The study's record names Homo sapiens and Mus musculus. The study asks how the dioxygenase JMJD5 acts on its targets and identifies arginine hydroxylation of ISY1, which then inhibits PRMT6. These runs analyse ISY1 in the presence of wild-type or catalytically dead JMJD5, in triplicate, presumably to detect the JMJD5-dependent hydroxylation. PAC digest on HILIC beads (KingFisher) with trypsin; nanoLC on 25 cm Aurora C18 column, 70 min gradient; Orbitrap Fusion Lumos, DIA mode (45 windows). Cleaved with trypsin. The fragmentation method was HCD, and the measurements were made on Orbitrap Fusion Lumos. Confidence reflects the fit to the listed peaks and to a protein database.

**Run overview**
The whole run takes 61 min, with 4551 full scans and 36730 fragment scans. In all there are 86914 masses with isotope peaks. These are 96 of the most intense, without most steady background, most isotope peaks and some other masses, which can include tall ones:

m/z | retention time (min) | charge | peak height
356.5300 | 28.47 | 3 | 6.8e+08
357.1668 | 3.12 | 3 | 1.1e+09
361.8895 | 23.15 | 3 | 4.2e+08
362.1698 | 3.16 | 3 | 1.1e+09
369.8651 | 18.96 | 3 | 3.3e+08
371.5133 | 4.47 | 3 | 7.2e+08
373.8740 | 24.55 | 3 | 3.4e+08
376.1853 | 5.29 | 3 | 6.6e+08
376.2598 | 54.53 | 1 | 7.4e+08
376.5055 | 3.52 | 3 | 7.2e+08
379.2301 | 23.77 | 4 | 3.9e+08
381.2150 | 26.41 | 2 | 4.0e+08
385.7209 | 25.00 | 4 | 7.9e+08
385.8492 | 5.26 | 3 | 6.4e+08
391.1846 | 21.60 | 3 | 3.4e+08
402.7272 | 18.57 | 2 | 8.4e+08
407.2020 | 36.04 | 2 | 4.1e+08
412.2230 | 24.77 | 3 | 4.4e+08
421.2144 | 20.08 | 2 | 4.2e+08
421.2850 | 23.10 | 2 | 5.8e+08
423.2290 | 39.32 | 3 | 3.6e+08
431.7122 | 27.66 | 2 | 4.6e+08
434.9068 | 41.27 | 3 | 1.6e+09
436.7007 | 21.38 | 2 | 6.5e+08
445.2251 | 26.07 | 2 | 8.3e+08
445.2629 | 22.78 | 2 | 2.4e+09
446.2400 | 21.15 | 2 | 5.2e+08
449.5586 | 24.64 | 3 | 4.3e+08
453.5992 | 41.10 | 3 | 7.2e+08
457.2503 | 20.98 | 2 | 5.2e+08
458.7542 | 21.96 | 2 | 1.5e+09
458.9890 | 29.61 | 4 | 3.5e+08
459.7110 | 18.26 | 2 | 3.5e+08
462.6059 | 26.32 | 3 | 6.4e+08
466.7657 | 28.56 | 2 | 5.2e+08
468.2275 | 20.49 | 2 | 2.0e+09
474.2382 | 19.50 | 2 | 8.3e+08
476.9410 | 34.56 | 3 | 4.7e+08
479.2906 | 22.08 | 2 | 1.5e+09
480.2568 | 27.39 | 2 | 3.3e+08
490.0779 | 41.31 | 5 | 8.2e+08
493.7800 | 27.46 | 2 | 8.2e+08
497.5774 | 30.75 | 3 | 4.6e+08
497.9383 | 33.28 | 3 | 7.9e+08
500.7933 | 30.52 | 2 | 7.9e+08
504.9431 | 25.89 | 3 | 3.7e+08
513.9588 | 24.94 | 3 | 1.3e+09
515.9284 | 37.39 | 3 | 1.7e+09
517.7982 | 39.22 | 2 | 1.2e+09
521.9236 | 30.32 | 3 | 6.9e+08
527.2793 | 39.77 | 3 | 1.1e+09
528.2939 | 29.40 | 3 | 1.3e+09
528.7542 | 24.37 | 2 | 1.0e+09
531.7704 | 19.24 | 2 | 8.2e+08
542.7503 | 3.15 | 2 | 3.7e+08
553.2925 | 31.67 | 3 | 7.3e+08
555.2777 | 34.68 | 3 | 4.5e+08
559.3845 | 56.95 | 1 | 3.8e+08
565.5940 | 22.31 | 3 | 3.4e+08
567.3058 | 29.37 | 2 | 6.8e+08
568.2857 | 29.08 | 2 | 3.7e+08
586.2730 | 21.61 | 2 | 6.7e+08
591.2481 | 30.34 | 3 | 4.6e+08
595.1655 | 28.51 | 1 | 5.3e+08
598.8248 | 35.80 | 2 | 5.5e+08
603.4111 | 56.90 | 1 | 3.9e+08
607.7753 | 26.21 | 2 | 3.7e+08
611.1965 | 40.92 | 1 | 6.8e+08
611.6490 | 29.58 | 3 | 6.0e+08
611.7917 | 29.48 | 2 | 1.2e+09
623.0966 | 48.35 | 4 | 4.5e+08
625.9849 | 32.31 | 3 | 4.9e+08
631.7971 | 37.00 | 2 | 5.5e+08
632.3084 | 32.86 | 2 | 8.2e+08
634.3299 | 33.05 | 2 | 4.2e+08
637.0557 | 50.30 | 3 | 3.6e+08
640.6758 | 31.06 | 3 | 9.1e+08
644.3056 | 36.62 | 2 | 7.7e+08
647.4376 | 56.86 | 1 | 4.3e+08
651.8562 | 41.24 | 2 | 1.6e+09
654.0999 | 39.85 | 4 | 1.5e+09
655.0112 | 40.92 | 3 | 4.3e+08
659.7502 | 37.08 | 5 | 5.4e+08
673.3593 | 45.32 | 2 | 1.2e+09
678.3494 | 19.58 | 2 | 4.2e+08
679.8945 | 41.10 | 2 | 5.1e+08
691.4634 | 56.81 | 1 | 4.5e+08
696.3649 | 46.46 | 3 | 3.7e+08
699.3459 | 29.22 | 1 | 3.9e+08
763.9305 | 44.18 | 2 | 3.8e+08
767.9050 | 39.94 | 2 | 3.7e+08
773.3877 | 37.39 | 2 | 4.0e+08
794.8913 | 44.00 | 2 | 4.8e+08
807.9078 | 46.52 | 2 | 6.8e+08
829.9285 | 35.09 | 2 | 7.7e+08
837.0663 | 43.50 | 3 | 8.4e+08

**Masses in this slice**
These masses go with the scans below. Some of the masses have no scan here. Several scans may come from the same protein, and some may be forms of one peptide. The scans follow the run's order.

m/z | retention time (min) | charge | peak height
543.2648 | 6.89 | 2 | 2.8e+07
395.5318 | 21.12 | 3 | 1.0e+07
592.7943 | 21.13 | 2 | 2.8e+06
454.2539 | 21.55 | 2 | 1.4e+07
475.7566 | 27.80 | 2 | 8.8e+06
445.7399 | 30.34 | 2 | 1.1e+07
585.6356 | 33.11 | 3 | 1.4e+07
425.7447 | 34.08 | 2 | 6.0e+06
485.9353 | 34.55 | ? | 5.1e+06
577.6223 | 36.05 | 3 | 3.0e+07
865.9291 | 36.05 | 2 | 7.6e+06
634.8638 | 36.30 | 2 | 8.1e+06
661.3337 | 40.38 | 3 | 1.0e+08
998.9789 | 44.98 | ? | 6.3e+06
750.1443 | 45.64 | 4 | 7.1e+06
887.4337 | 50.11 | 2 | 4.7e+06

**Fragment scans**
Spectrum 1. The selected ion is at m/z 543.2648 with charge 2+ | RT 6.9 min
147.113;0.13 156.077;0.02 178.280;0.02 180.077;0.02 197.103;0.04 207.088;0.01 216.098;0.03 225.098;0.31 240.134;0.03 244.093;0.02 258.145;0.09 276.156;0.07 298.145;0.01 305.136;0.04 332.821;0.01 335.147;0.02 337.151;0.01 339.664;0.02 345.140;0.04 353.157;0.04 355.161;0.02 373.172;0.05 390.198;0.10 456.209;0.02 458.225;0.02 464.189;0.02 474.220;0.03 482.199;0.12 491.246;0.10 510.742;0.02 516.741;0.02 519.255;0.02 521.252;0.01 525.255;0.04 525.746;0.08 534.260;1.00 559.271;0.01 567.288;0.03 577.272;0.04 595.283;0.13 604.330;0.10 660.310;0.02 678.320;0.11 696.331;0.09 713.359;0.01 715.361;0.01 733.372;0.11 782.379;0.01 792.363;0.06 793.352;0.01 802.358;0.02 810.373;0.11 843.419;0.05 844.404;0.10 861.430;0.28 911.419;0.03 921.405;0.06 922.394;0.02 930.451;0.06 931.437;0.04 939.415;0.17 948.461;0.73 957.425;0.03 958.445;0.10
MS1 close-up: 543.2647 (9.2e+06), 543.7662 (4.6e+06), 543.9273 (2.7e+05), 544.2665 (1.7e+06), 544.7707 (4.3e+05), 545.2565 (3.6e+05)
Potential peptides: {"HSQELTNEK": 0.99}
What each peak is:
147.113: y1
197.103: a2
207.088: b2-H2O
216.098: int(SQ)
225.098: b2
244.093: int(NE)
258.145: y2-H2O
276.156: y2
298.145: b5++
335.147: b3-H2O
339.664: b6-H2O++
345.140: int(SQE)
353.157: b3
373.172: y3-NH3
390.198: y3
458.225: int(SQEL)
464.189: b4-H2O
474.220: y4-NH3
482.199: b4
491.246: y4
534.260: prec-H2O++
567.288: a5
577.272: b5-H2O
595.283: b5
604.330: y5
678.320: b6-H2O
696.331: b6
715.361: y6-H2O
733.372: y6
782.379: a7
792.363: b7-H2O
793.352: b7-NH3
810.373: b7
843.419: y7-H2O
844.404: y7-NH3
861.430: y7
911.419: a8
921.405: b8-H2O
922.394: b8-NH3
930.451: y8-H2O
931.437: y8-NH3
939.415: b8
948.461: y8

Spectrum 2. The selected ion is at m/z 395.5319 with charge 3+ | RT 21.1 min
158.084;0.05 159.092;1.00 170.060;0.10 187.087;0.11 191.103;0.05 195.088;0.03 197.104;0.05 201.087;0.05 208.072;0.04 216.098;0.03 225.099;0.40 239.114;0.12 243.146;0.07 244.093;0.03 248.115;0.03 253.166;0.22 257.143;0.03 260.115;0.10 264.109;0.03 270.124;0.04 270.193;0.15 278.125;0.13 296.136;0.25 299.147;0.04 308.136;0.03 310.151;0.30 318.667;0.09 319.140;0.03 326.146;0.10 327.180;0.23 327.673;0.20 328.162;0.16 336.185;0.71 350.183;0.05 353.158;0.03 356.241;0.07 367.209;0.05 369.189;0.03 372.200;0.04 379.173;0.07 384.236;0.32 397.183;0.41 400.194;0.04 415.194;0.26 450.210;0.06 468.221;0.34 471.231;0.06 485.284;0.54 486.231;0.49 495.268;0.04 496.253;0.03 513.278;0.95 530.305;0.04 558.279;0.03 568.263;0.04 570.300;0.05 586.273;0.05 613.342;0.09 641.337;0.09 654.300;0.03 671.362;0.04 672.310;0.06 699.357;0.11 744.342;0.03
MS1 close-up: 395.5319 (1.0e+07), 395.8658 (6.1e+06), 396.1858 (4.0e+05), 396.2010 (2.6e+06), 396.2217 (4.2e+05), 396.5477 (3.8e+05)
Potential peptides: {"LRNEWASHTA": 0.99}
What each peak is:
159.092: imm W
191.103: y2
197.104: int(SH-CO)
216.098: int(NE-CO)
225.099: int(SH)
239.114: int(HT)
244.093: int(NE)
253.166: b2-NH3
257.143: b4++
270.193: b2
278.125: int(ASH-H2O)
296.136: int(ASH)
308.136: int(SHT-H2O)
310.151: y3-H2O
326.146: int(SHT)
328.162: y3
350.183: b5++
356.241: a3
367.209: b3-NH3
384.236: b3
397.183: y4-H2O
400.194: int(RNE)
415.194: y4
468.221: y5-H2O
485.284: a4
486.231: y5
495.268: b4-H2O
496.253: b4-NH3
513.278: b4
586.273: int(RNEW)
654.300: y6-H2O
671.362: a5
672.310: y6
699.357: b5

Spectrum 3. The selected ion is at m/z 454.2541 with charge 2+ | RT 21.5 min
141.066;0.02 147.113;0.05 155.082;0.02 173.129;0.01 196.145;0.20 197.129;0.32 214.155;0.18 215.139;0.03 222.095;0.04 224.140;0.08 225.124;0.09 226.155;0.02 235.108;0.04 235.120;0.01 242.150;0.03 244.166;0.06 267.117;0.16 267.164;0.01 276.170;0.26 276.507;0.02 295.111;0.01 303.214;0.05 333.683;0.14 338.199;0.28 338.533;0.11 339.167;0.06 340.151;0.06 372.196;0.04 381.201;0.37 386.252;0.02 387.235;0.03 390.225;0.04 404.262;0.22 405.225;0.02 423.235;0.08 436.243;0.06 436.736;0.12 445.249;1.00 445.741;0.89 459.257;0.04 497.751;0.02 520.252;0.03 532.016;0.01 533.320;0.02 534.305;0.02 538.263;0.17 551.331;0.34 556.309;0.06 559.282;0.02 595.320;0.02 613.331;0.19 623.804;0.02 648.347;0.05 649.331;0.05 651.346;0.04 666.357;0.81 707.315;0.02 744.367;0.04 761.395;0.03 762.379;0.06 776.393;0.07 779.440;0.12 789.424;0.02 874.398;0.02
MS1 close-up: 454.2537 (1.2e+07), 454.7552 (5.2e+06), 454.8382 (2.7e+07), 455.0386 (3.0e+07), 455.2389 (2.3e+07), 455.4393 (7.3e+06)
Potential peptides: {"QLDFTRK": 0.99}
What each peak is:
147.113: y1
214.155: a2
224.140: b2-H2O
225.124: b2-NH3
242.150: b2
267.164: y4-H2O++
276.170: y4++
303.214: y2
333.683: y5++
339.167: b3-H2O
340.151: b3-NH3
372.196: b6-H2O++
381.201: b6++
386.252: y3-H2O
387.235: y3-NH3
390.225: y6++
404.262: y3
405.225: int(FTR)
445.249: prec-H2O++
445.741: prec-NH3++
520.252: int(DFTR)
533.320: y4-H2O
534.305: y4-NH3
551.331: y4
648.347: y5-H2O
649.331: y5-NH3
666.357: y5
744.367: b6-NH3
761.395: b6
779.440: y6

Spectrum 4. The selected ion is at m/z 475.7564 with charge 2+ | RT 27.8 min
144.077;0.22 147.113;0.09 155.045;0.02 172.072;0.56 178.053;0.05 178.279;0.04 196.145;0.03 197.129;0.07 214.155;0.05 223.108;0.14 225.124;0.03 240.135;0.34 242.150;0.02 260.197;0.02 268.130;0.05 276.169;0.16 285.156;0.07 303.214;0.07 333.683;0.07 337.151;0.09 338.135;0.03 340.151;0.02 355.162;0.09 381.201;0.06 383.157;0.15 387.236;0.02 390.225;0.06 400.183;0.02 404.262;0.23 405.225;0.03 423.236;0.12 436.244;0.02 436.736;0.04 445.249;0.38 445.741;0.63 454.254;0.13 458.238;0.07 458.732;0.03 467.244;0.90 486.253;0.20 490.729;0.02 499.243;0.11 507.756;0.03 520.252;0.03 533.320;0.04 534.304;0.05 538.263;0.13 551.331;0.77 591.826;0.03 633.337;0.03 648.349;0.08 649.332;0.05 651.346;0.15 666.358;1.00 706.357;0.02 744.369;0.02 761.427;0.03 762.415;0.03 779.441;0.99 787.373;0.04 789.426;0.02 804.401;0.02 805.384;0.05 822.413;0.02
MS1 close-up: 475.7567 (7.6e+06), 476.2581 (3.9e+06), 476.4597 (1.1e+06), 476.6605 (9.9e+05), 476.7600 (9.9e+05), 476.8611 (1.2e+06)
Against scan 3, this peptide measures about 43.00 Da heavier. Shared peaks include that scan's y2, y3, y4, y4++, y5, y5++, y6 and y6++. Shifted by that mass: that scan's b2 to 285.156, b6 to 804.401.
Potential peptides: {"[Carbamyl]-QLDFTRK": 0.80}
What each peak is:
144.077: a1
147.113: y1
172.072: b1
268.130: b2-NH3
276.169: y4++
285.156: b2
303.214: y2
333.683: y5++
383.157: b3-NH3
387.236: y3-NH3
390.225: y6++
400.183: b3
404.262: y3
405.225: int(FTR)
467.244: prec-NH3++
520.252: int(DFTR)
533.320: y4-H2O
534.304: y4-NH3
551.331: y4
648.349: y5-H2O
649.332: y5-NH3
666.358: y5
761.427: y6-H2O
762.415: y6-NH3
779.441: y6
787.373: b6-NH3
804.401: b6

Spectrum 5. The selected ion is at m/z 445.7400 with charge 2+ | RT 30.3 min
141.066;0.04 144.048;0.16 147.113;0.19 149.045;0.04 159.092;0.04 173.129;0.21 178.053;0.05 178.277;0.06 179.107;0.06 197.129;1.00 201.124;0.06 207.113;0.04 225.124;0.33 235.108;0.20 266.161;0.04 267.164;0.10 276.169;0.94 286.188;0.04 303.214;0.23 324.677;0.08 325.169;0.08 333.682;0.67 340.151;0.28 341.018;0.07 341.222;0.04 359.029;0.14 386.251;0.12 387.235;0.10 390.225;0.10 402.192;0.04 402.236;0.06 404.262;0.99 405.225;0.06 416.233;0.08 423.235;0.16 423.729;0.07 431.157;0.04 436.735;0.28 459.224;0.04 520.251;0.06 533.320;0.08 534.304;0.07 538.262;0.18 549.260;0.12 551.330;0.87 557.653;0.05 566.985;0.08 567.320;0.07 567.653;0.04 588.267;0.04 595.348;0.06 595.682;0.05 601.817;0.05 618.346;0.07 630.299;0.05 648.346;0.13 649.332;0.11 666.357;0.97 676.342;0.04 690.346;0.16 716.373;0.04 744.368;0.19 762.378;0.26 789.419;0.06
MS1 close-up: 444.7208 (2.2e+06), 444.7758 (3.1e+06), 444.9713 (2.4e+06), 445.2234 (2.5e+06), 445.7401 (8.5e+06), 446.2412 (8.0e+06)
Against scan 3, the neutral mass is about 17.03 Da lighter. The peaks in common include that scan's y1, y2, y3, y4, y4++, y5, y5++ and y6++. Moved by the same mass: scan 3's b2 to 225.124, b6 to 744.368.
Potential peptides: {"[Gln->pyro-Glu]-QLDFTRK": 0.99}
What each peak is:
147.113: y1
197.129: a2
207.113: b2-H2O
225.124: b2
267.164: y4-H2O++
276.169: y4++
286.188: y2-NH3
303.214: y2
324.677: y5-H2O++
325.169: y5-NH3++
333.682: y5++
340.151: b3
386.251: y3-H2O
387.235: y3-NH3
390.225: y6++
404.262: y3
405.225: int(FTR)
436.735: prec-H2O++
520.251: int(DFTR)
533.320: y4-H2O
534.304: y4-NH3
551.330: y4
588.267: b5
648.346: y5-H2O
649.332: y5-NH3
666.357: y5
716.373: a6
744.368: b6

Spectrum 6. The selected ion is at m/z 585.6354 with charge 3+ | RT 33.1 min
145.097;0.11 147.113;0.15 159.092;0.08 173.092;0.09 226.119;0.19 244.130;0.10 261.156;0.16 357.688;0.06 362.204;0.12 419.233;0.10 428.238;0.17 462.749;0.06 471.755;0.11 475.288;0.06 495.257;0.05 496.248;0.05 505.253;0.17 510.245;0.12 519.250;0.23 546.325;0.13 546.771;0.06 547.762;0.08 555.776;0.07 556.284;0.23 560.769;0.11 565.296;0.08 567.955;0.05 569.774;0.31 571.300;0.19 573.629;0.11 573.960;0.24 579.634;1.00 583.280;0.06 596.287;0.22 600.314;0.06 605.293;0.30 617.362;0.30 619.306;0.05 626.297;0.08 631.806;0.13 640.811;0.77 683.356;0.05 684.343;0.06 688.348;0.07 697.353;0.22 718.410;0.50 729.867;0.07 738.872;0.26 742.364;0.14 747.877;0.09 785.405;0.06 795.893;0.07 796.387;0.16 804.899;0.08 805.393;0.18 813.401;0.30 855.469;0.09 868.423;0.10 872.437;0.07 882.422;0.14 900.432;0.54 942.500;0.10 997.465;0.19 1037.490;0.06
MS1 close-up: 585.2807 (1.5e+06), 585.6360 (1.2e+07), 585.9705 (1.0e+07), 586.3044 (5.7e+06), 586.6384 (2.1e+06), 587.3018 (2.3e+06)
Potential peptides: {"[Carbamyl]-LRNEWASHTAALTNK": 0.75}
What each peak is:
147.113: y1
159.092: imm W
173.092: y3-NH3++
244.130: y2-NH3
261.156: y2
362.204: y3
419.233: y8-H2O++
428.238: y8++
462.749: y9-H2O++
471.755: y9++
475.288: y4
510.245: b8-H2O++
519.250: b8++
546.325: y5
556.284: b4
560.769: b9-H2O++
569.774: b9++
579.634: prec-H2O+++
596.287: b10-H2O++
600.314: y11++
605.293: b10++
617.362: y6
631.806: b11-H2O++
640.811: b11++
688.348: b12-H2O++
697.353: b12++
718.410: y7
738.872: b13-H2O++
742.364: b5
747.877: b13++
785.405: a6
795.893: b14-H2O++
804.899: b14++
813.401: b6
855.469: y8
872.437: a7
882.422: b7-H2O
900.432: b7
942.500: y9
1037.490: b8

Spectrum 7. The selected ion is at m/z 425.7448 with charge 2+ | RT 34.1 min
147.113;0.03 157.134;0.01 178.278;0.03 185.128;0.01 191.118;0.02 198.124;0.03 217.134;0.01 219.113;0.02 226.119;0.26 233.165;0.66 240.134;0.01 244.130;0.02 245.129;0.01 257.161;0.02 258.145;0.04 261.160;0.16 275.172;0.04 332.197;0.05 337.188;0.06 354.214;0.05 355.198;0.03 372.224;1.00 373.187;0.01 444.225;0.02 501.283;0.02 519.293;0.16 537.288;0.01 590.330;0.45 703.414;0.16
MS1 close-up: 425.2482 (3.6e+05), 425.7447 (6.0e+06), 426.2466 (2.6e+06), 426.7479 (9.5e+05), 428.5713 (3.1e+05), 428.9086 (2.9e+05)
Potential peptides: {"FLAFPQK": 0.99}
What each peak is:
147.113: y1
157.134: int(LA-CO)
185.128: int(LA)
191.118: int(AF-CO)
198.124: int(PQ-CO)
217.134: int(FP-CO)
219.113: int(AF)
226.119: int(PQ)
233.165: a2
245.129: int(FP)
257.161: y2-H2O
258.145: y2-NH3
261.160: b2
275.172: y2
332.197: b3
354.214: y3-H2O
355.198: y3-NH3
372.224: y3
373.187: int(FPQ)
444.225: int(AFPQ)
501.283: y4-H2O
519.293: y4
590.330: y5
703.414: y6

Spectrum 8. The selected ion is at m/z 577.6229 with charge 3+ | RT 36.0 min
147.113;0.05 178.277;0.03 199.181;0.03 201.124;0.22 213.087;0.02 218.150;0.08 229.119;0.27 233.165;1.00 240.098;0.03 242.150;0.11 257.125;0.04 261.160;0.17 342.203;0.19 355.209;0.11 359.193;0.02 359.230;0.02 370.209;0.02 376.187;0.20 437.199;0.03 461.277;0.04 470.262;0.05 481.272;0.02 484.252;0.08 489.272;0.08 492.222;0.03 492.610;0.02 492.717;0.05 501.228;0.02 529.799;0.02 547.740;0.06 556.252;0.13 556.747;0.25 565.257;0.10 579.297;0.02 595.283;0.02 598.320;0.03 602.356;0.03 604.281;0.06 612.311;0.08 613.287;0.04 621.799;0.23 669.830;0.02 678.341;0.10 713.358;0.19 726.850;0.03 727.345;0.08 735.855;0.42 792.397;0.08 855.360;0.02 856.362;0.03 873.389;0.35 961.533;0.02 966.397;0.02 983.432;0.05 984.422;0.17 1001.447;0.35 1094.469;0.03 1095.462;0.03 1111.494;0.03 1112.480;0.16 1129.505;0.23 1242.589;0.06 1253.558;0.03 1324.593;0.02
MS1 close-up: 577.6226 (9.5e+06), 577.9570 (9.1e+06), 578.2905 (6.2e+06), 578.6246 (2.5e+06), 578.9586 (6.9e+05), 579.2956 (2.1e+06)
Potential peptides: {"FIDLLQQC[Carbamidomethyl]TQEHAK": 0.99}
What each peak is:
147.113: y1
201.124: y2-NH3
218.150: y2
229.119: int(ID)
233.165: a2
242.150: int(LQ)
257.125: int(QQ)
261.160: b2
342.203: int(IDL)
355.209: y3
370.209: int(LQQ)
376.187: b3
437.199: y7++
461.277: a4
470.262: int(DLLQ)
484.252: y4
489.272: b4
492.222: y8-H2O++
492.717: y8-NH3++
501.228: y8++
556.252: y9-H2O++
556.747: y9-NH3++
565.257: y9++
595.283: y5-NH3
602.356: b5
612.311: y5
613.287: y10-NH3++
621.799: y10++
669.830: y11-NH3++
678.341: y11++
713.358: y6
726.850: y12-H2O++
727.345: y12-NH3++
735.855: y12++
792.397: y13++
856.362: y7-NH3
873.389: y7
983.432: y8-H2O
984.422: y8-NH3
1001.447: y8
1111.494: y9-H2O
1112.480: y9-NH3
1129.505: y9
1242.589: y10

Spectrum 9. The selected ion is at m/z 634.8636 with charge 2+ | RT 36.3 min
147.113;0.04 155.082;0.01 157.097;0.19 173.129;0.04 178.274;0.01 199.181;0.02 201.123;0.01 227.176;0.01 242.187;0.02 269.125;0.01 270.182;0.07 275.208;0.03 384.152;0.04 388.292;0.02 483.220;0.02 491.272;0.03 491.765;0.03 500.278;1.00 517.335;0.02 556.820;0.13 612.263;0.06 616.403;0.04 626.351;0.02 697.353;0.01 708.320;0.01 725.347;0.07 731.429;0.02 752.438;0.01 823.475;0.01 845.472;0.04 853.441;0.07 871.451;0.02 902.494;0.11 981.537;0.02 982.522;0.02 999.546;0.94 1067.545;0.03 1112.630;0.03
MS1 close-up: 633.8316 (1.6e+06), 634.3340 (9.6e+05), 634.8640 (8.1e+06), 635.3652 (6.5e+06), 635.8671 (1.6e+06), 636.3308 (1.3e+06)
Potential peptides: {"[Carbamyl]-LLPGNDVEIKK": 0.85}
What each peak is:
147.113: y1
155.082: int(PG)
157.097: b1
242.187: a2
269.125: int(PGN)
270.182: b2
275.208: y2
384.152: int(PGND)
388.292: y3
483.220: int(PGNDV)
491.272: y9-H2O++
491.765: y9-NH3++
500.278: y9++
517.335: y4
556.820: y10++
612.263: int(PGNDVE)
616.403: y5
626.351: prec-NH3++
731.429: y6
845.472: y7
902.494: y8
981.537: y9-H2O
982.522: y9-NH3
999.546: y9
1112.630: y10

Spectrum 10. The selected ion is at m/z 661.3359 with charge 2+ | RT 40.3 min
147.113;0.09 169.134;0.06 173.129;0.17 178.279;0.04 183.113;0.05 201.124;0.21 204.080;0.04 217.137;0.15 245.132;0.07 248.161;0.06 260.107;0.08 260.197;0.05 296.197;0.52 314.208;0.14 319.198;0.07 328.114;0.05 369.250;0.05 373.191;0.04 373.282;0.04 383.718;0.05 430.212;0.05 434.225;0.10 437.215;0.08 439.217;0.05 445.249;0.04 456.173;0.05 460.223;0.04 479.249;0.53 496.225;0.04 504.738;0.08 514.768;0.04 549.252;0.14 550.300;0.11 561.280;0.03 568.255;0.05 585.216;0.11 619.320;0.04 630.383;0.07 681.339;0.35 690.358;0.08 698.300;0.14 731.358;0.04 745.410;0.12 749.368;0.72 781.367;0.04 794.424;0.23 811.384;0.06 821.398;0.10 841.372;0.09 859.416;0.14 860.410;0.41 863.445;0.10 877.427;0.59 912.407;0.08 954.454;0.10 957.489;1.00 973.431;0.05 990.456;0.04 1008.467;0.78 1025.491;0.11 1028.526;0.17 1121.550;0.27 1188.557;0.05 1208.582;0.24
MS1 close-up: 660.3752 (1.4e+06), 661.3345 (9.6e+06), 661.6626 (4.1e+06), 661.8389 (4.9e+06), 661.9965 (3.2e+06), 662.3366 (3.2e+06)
Potential peptides: {"LSLMQSLDDATK": 0.99}
What each peak is:
147.113: y1
173.129: a2
183.113: b2-H2O
201.124: b2
217.137: int(LM-CO)
245.132: int(LM)
248.161: y2
260.107: int(MQ)
296.197: b3-H2O
314.208: b3
319.198: y3
373.191: int(LMQ)
430.212: y8-H2O++
434.225: y4
439.217: y8++
445.249: b4
460.223: int(SLMQ)
496.225: y9-NH3++
504.738: y9++
549.252: y5
561.280: y10++
731.358: y7-H2O
749.368: y7
859.416: y8-H2O
877.427: y8
990.456: y9-H2O
1008.467: y9
1121.550: y10
1208.582: y11
Another precursor seems to contribute: LGHELMLC[Carbamidomethyl]APDDQELLK/3 at m/z 661.33, with y2 260.197, y3 373.282, b4 437.215, b5 550.300, y5 630.383, b6 681.339, y6 745.410, b7 794.424, b8 954.454, y8 957.489, b9 1025.491, y9 1028.526, y10 1188.557

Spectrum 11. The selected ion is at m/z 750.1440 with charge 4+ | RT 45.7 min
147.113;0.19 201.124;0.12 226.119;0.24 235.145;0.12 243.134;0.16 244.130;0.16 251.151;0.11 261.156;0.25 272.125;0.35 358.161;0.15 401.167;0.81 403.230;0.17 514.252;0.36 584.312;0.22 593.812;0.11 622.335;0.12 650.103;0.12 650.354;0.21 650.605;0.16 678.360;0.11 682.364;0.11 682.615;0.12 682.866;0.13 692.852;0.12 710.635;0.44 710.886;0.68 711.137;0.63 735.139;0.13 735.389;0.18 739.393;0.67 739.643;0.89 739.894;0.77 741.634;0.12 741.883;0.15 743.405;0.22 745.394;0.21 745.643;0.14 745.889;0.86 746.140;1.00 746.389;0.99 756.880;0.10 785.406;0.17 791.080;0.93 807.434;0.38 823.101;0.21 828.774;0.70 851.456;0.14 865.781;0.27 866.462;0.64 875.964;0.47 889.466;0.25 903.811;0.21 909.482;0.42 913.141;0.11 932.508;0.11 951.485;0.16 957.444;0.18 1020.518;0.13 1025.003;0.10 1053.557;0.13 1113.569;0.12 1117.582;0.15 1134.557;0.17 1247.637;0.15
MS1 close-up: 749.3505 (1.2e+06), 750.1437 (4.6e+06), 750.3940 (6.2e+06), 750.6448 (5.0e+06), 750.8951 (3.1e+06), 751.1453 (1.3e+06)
Potential peptides: {"[Carbamyl]-DLEILHQQNIHQLQNRLSELEAANK": 0.75}
What each peak is:
147.113: y1
201.124: int(LS)
243.134: int(LE)
244.130: a2
251.151: int(LH)
261.156: y2
272.125: b2
401.167: b3
403.230: y4
514.252: b4
584.312: y15+++
650.103: y22++++
650.354: y22++++ iso1
650.605: y22++++ iso2
682.364: y23++++
682.615: y23++++ iso1
682.866: y23++++ iso2
692.852: b11++
710.635: y24++++
710.886: y24++++ iso1
711.137: y24++++ iso2
743.405: y13++
745.394: y19+++
745.643: prec-H2O++++
745.889: prec-NH3++++
746.140: prec-NH3++++ iso1
746.389: b6-H2O
756.880: b12++
791.080: y20+++
807.434: y14++
828.774: y21+++
865.781: b21+++
866.462: y22+++
875.964: y15++
889.466: b22+++
909.482: y23+++
913.141: b23+++
932.508: y16++
1020.518: b8
1053.557: y18++
1117.582: y19++
1134.557: b9
1247.637: b10

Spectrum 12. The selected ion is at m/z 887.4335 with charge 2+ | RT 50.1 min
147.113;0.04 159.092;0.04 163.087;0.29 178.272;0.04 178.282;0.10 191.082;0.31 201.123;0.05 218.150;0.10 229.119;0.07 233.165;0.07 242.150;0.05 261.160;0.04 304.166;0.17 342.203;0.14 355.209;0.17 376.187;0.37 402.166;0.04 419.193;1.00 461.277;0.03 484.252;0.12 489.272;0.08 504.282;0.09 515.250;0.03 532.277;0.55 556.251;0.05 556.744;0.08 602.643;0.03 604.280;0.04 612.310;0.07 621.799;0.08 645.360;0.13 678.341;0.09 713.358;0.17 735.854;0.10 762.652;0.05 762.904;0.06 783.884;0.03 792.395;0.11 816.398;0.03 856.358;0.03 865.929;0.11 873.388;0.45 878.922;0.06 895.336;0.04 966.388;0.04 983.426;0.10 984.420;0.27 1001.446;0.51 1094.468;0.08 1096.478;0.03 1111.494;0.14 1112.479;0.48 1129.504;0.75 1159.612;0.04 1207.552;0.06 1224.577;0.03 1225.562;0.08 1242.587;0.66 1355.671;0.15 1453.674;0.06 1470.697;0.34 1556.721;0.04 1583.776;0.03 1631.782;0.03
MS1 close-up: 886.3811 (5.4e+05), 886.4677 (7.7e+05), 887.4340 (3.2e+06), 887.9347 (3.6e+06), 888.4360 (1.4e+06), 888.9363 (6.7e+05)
Compared with scan 8, this peptide measures about 43.01 Da heavier. Shared peaks include scan 8's y7, y8, y9, y10, y10++, y11++, y12++ and y13++. Shifted by that mass: scan 8's b2 to 304.166, b3 to 419.193, b4 to 532.277, b5 to 645.360.
Potential peptides: {"[Carbamyl]-FIDLLQQC[Carbamidomethyl]TQEHAK": 0.85}
What each peak is:
147.113: y1
163.087: a1
191.082: b1
201.123: y2-NH3
218.150: y2
229.119: int(ID)
242.150: int(LQ)
304.166: b2
342.203: int(IDL)
355.209: y3
419.193: b3
484.252: y4
504.282: a4
532.277: b4
556.251: y9-H2O++
556.744: y9-NH3++
612.310: y5
621.799: y10++
645.360: b5
678.341: y11++
713.358: y6
735.854: y12++
783.884: y13-NH3++
792.395: y13++
856.358: y7-NH3
873.388: y7
878.922: prec-NH3++
984.420: y8-NH3
1001.446: y8
1111.494: y9-H2O
1112.479: y9-NH3
1129.504: y9
1224.577: y10-H2O
1225.562: y10-NH3
1242.587: y10
1355.671: y11
1453.674: y12-NH3
1470.697: y12
1556.721: b12
1583.776: y13

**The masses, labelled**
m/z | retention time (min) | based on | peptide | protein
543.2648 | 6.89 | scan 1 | HSQELTNEK | SASS6
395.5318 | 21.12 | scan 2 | LRNEWASHTA | SASS6
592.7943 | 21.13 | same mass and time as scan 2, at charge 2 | LRNEWASHTA | SASS6
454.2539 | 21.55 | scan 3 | QLDFTRK | SASS6
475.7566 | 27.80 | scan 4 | [Carbamyl]-QLDFTRK (uncertain) | SASS6, if the peptide is right
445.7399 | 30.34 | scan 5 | [Gln->pyro-Glu]-QLDFTRK | SASS6
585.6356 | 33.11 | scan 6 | [Carbamyl]-LRNEWASHTAALTNK (uncertain) | SASS6, if the peptide is right
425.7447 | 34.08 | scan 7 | FLAFPQK | SASS6
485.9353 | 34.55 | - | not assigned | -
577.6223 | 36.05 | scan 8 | FIDLLQQC[Carbamidomethyl]TQEHAK | SASS6
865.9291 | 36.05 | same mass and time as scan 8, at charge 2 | FIDLLQQC[Carbamidomethyl]TQEHAK | SASS6
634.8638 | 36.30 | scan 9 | [Carbamyl]-LLPGNDVEIKK | SASS6
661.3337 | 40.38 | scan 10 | LSLMQSLDDATK | SASS6
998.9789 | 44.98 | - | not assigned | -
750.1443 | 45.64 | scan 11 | [Carbamyl]-DLEILHQQNIHQLQNRLSELEAANK (uncertain) | SASS6, if the peptide is right
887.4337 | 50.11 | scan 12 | [Carbamyl]-FIDLLQQC[Carbamidomethyl]TQEHAK | SASS6

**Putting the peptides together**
- Scans 1, 2, 3, 5, 7, 8, 9, 10 and 12: 7 peptides of Spindle assembly abnormal protein 6 homolog (SASS6, Q6UVJ0). These scans cover residues 80-100, 141-151, 165-183, 195-204 and 210-218 of its 657 residues. Scans 4, 6 and 11 may belong here too.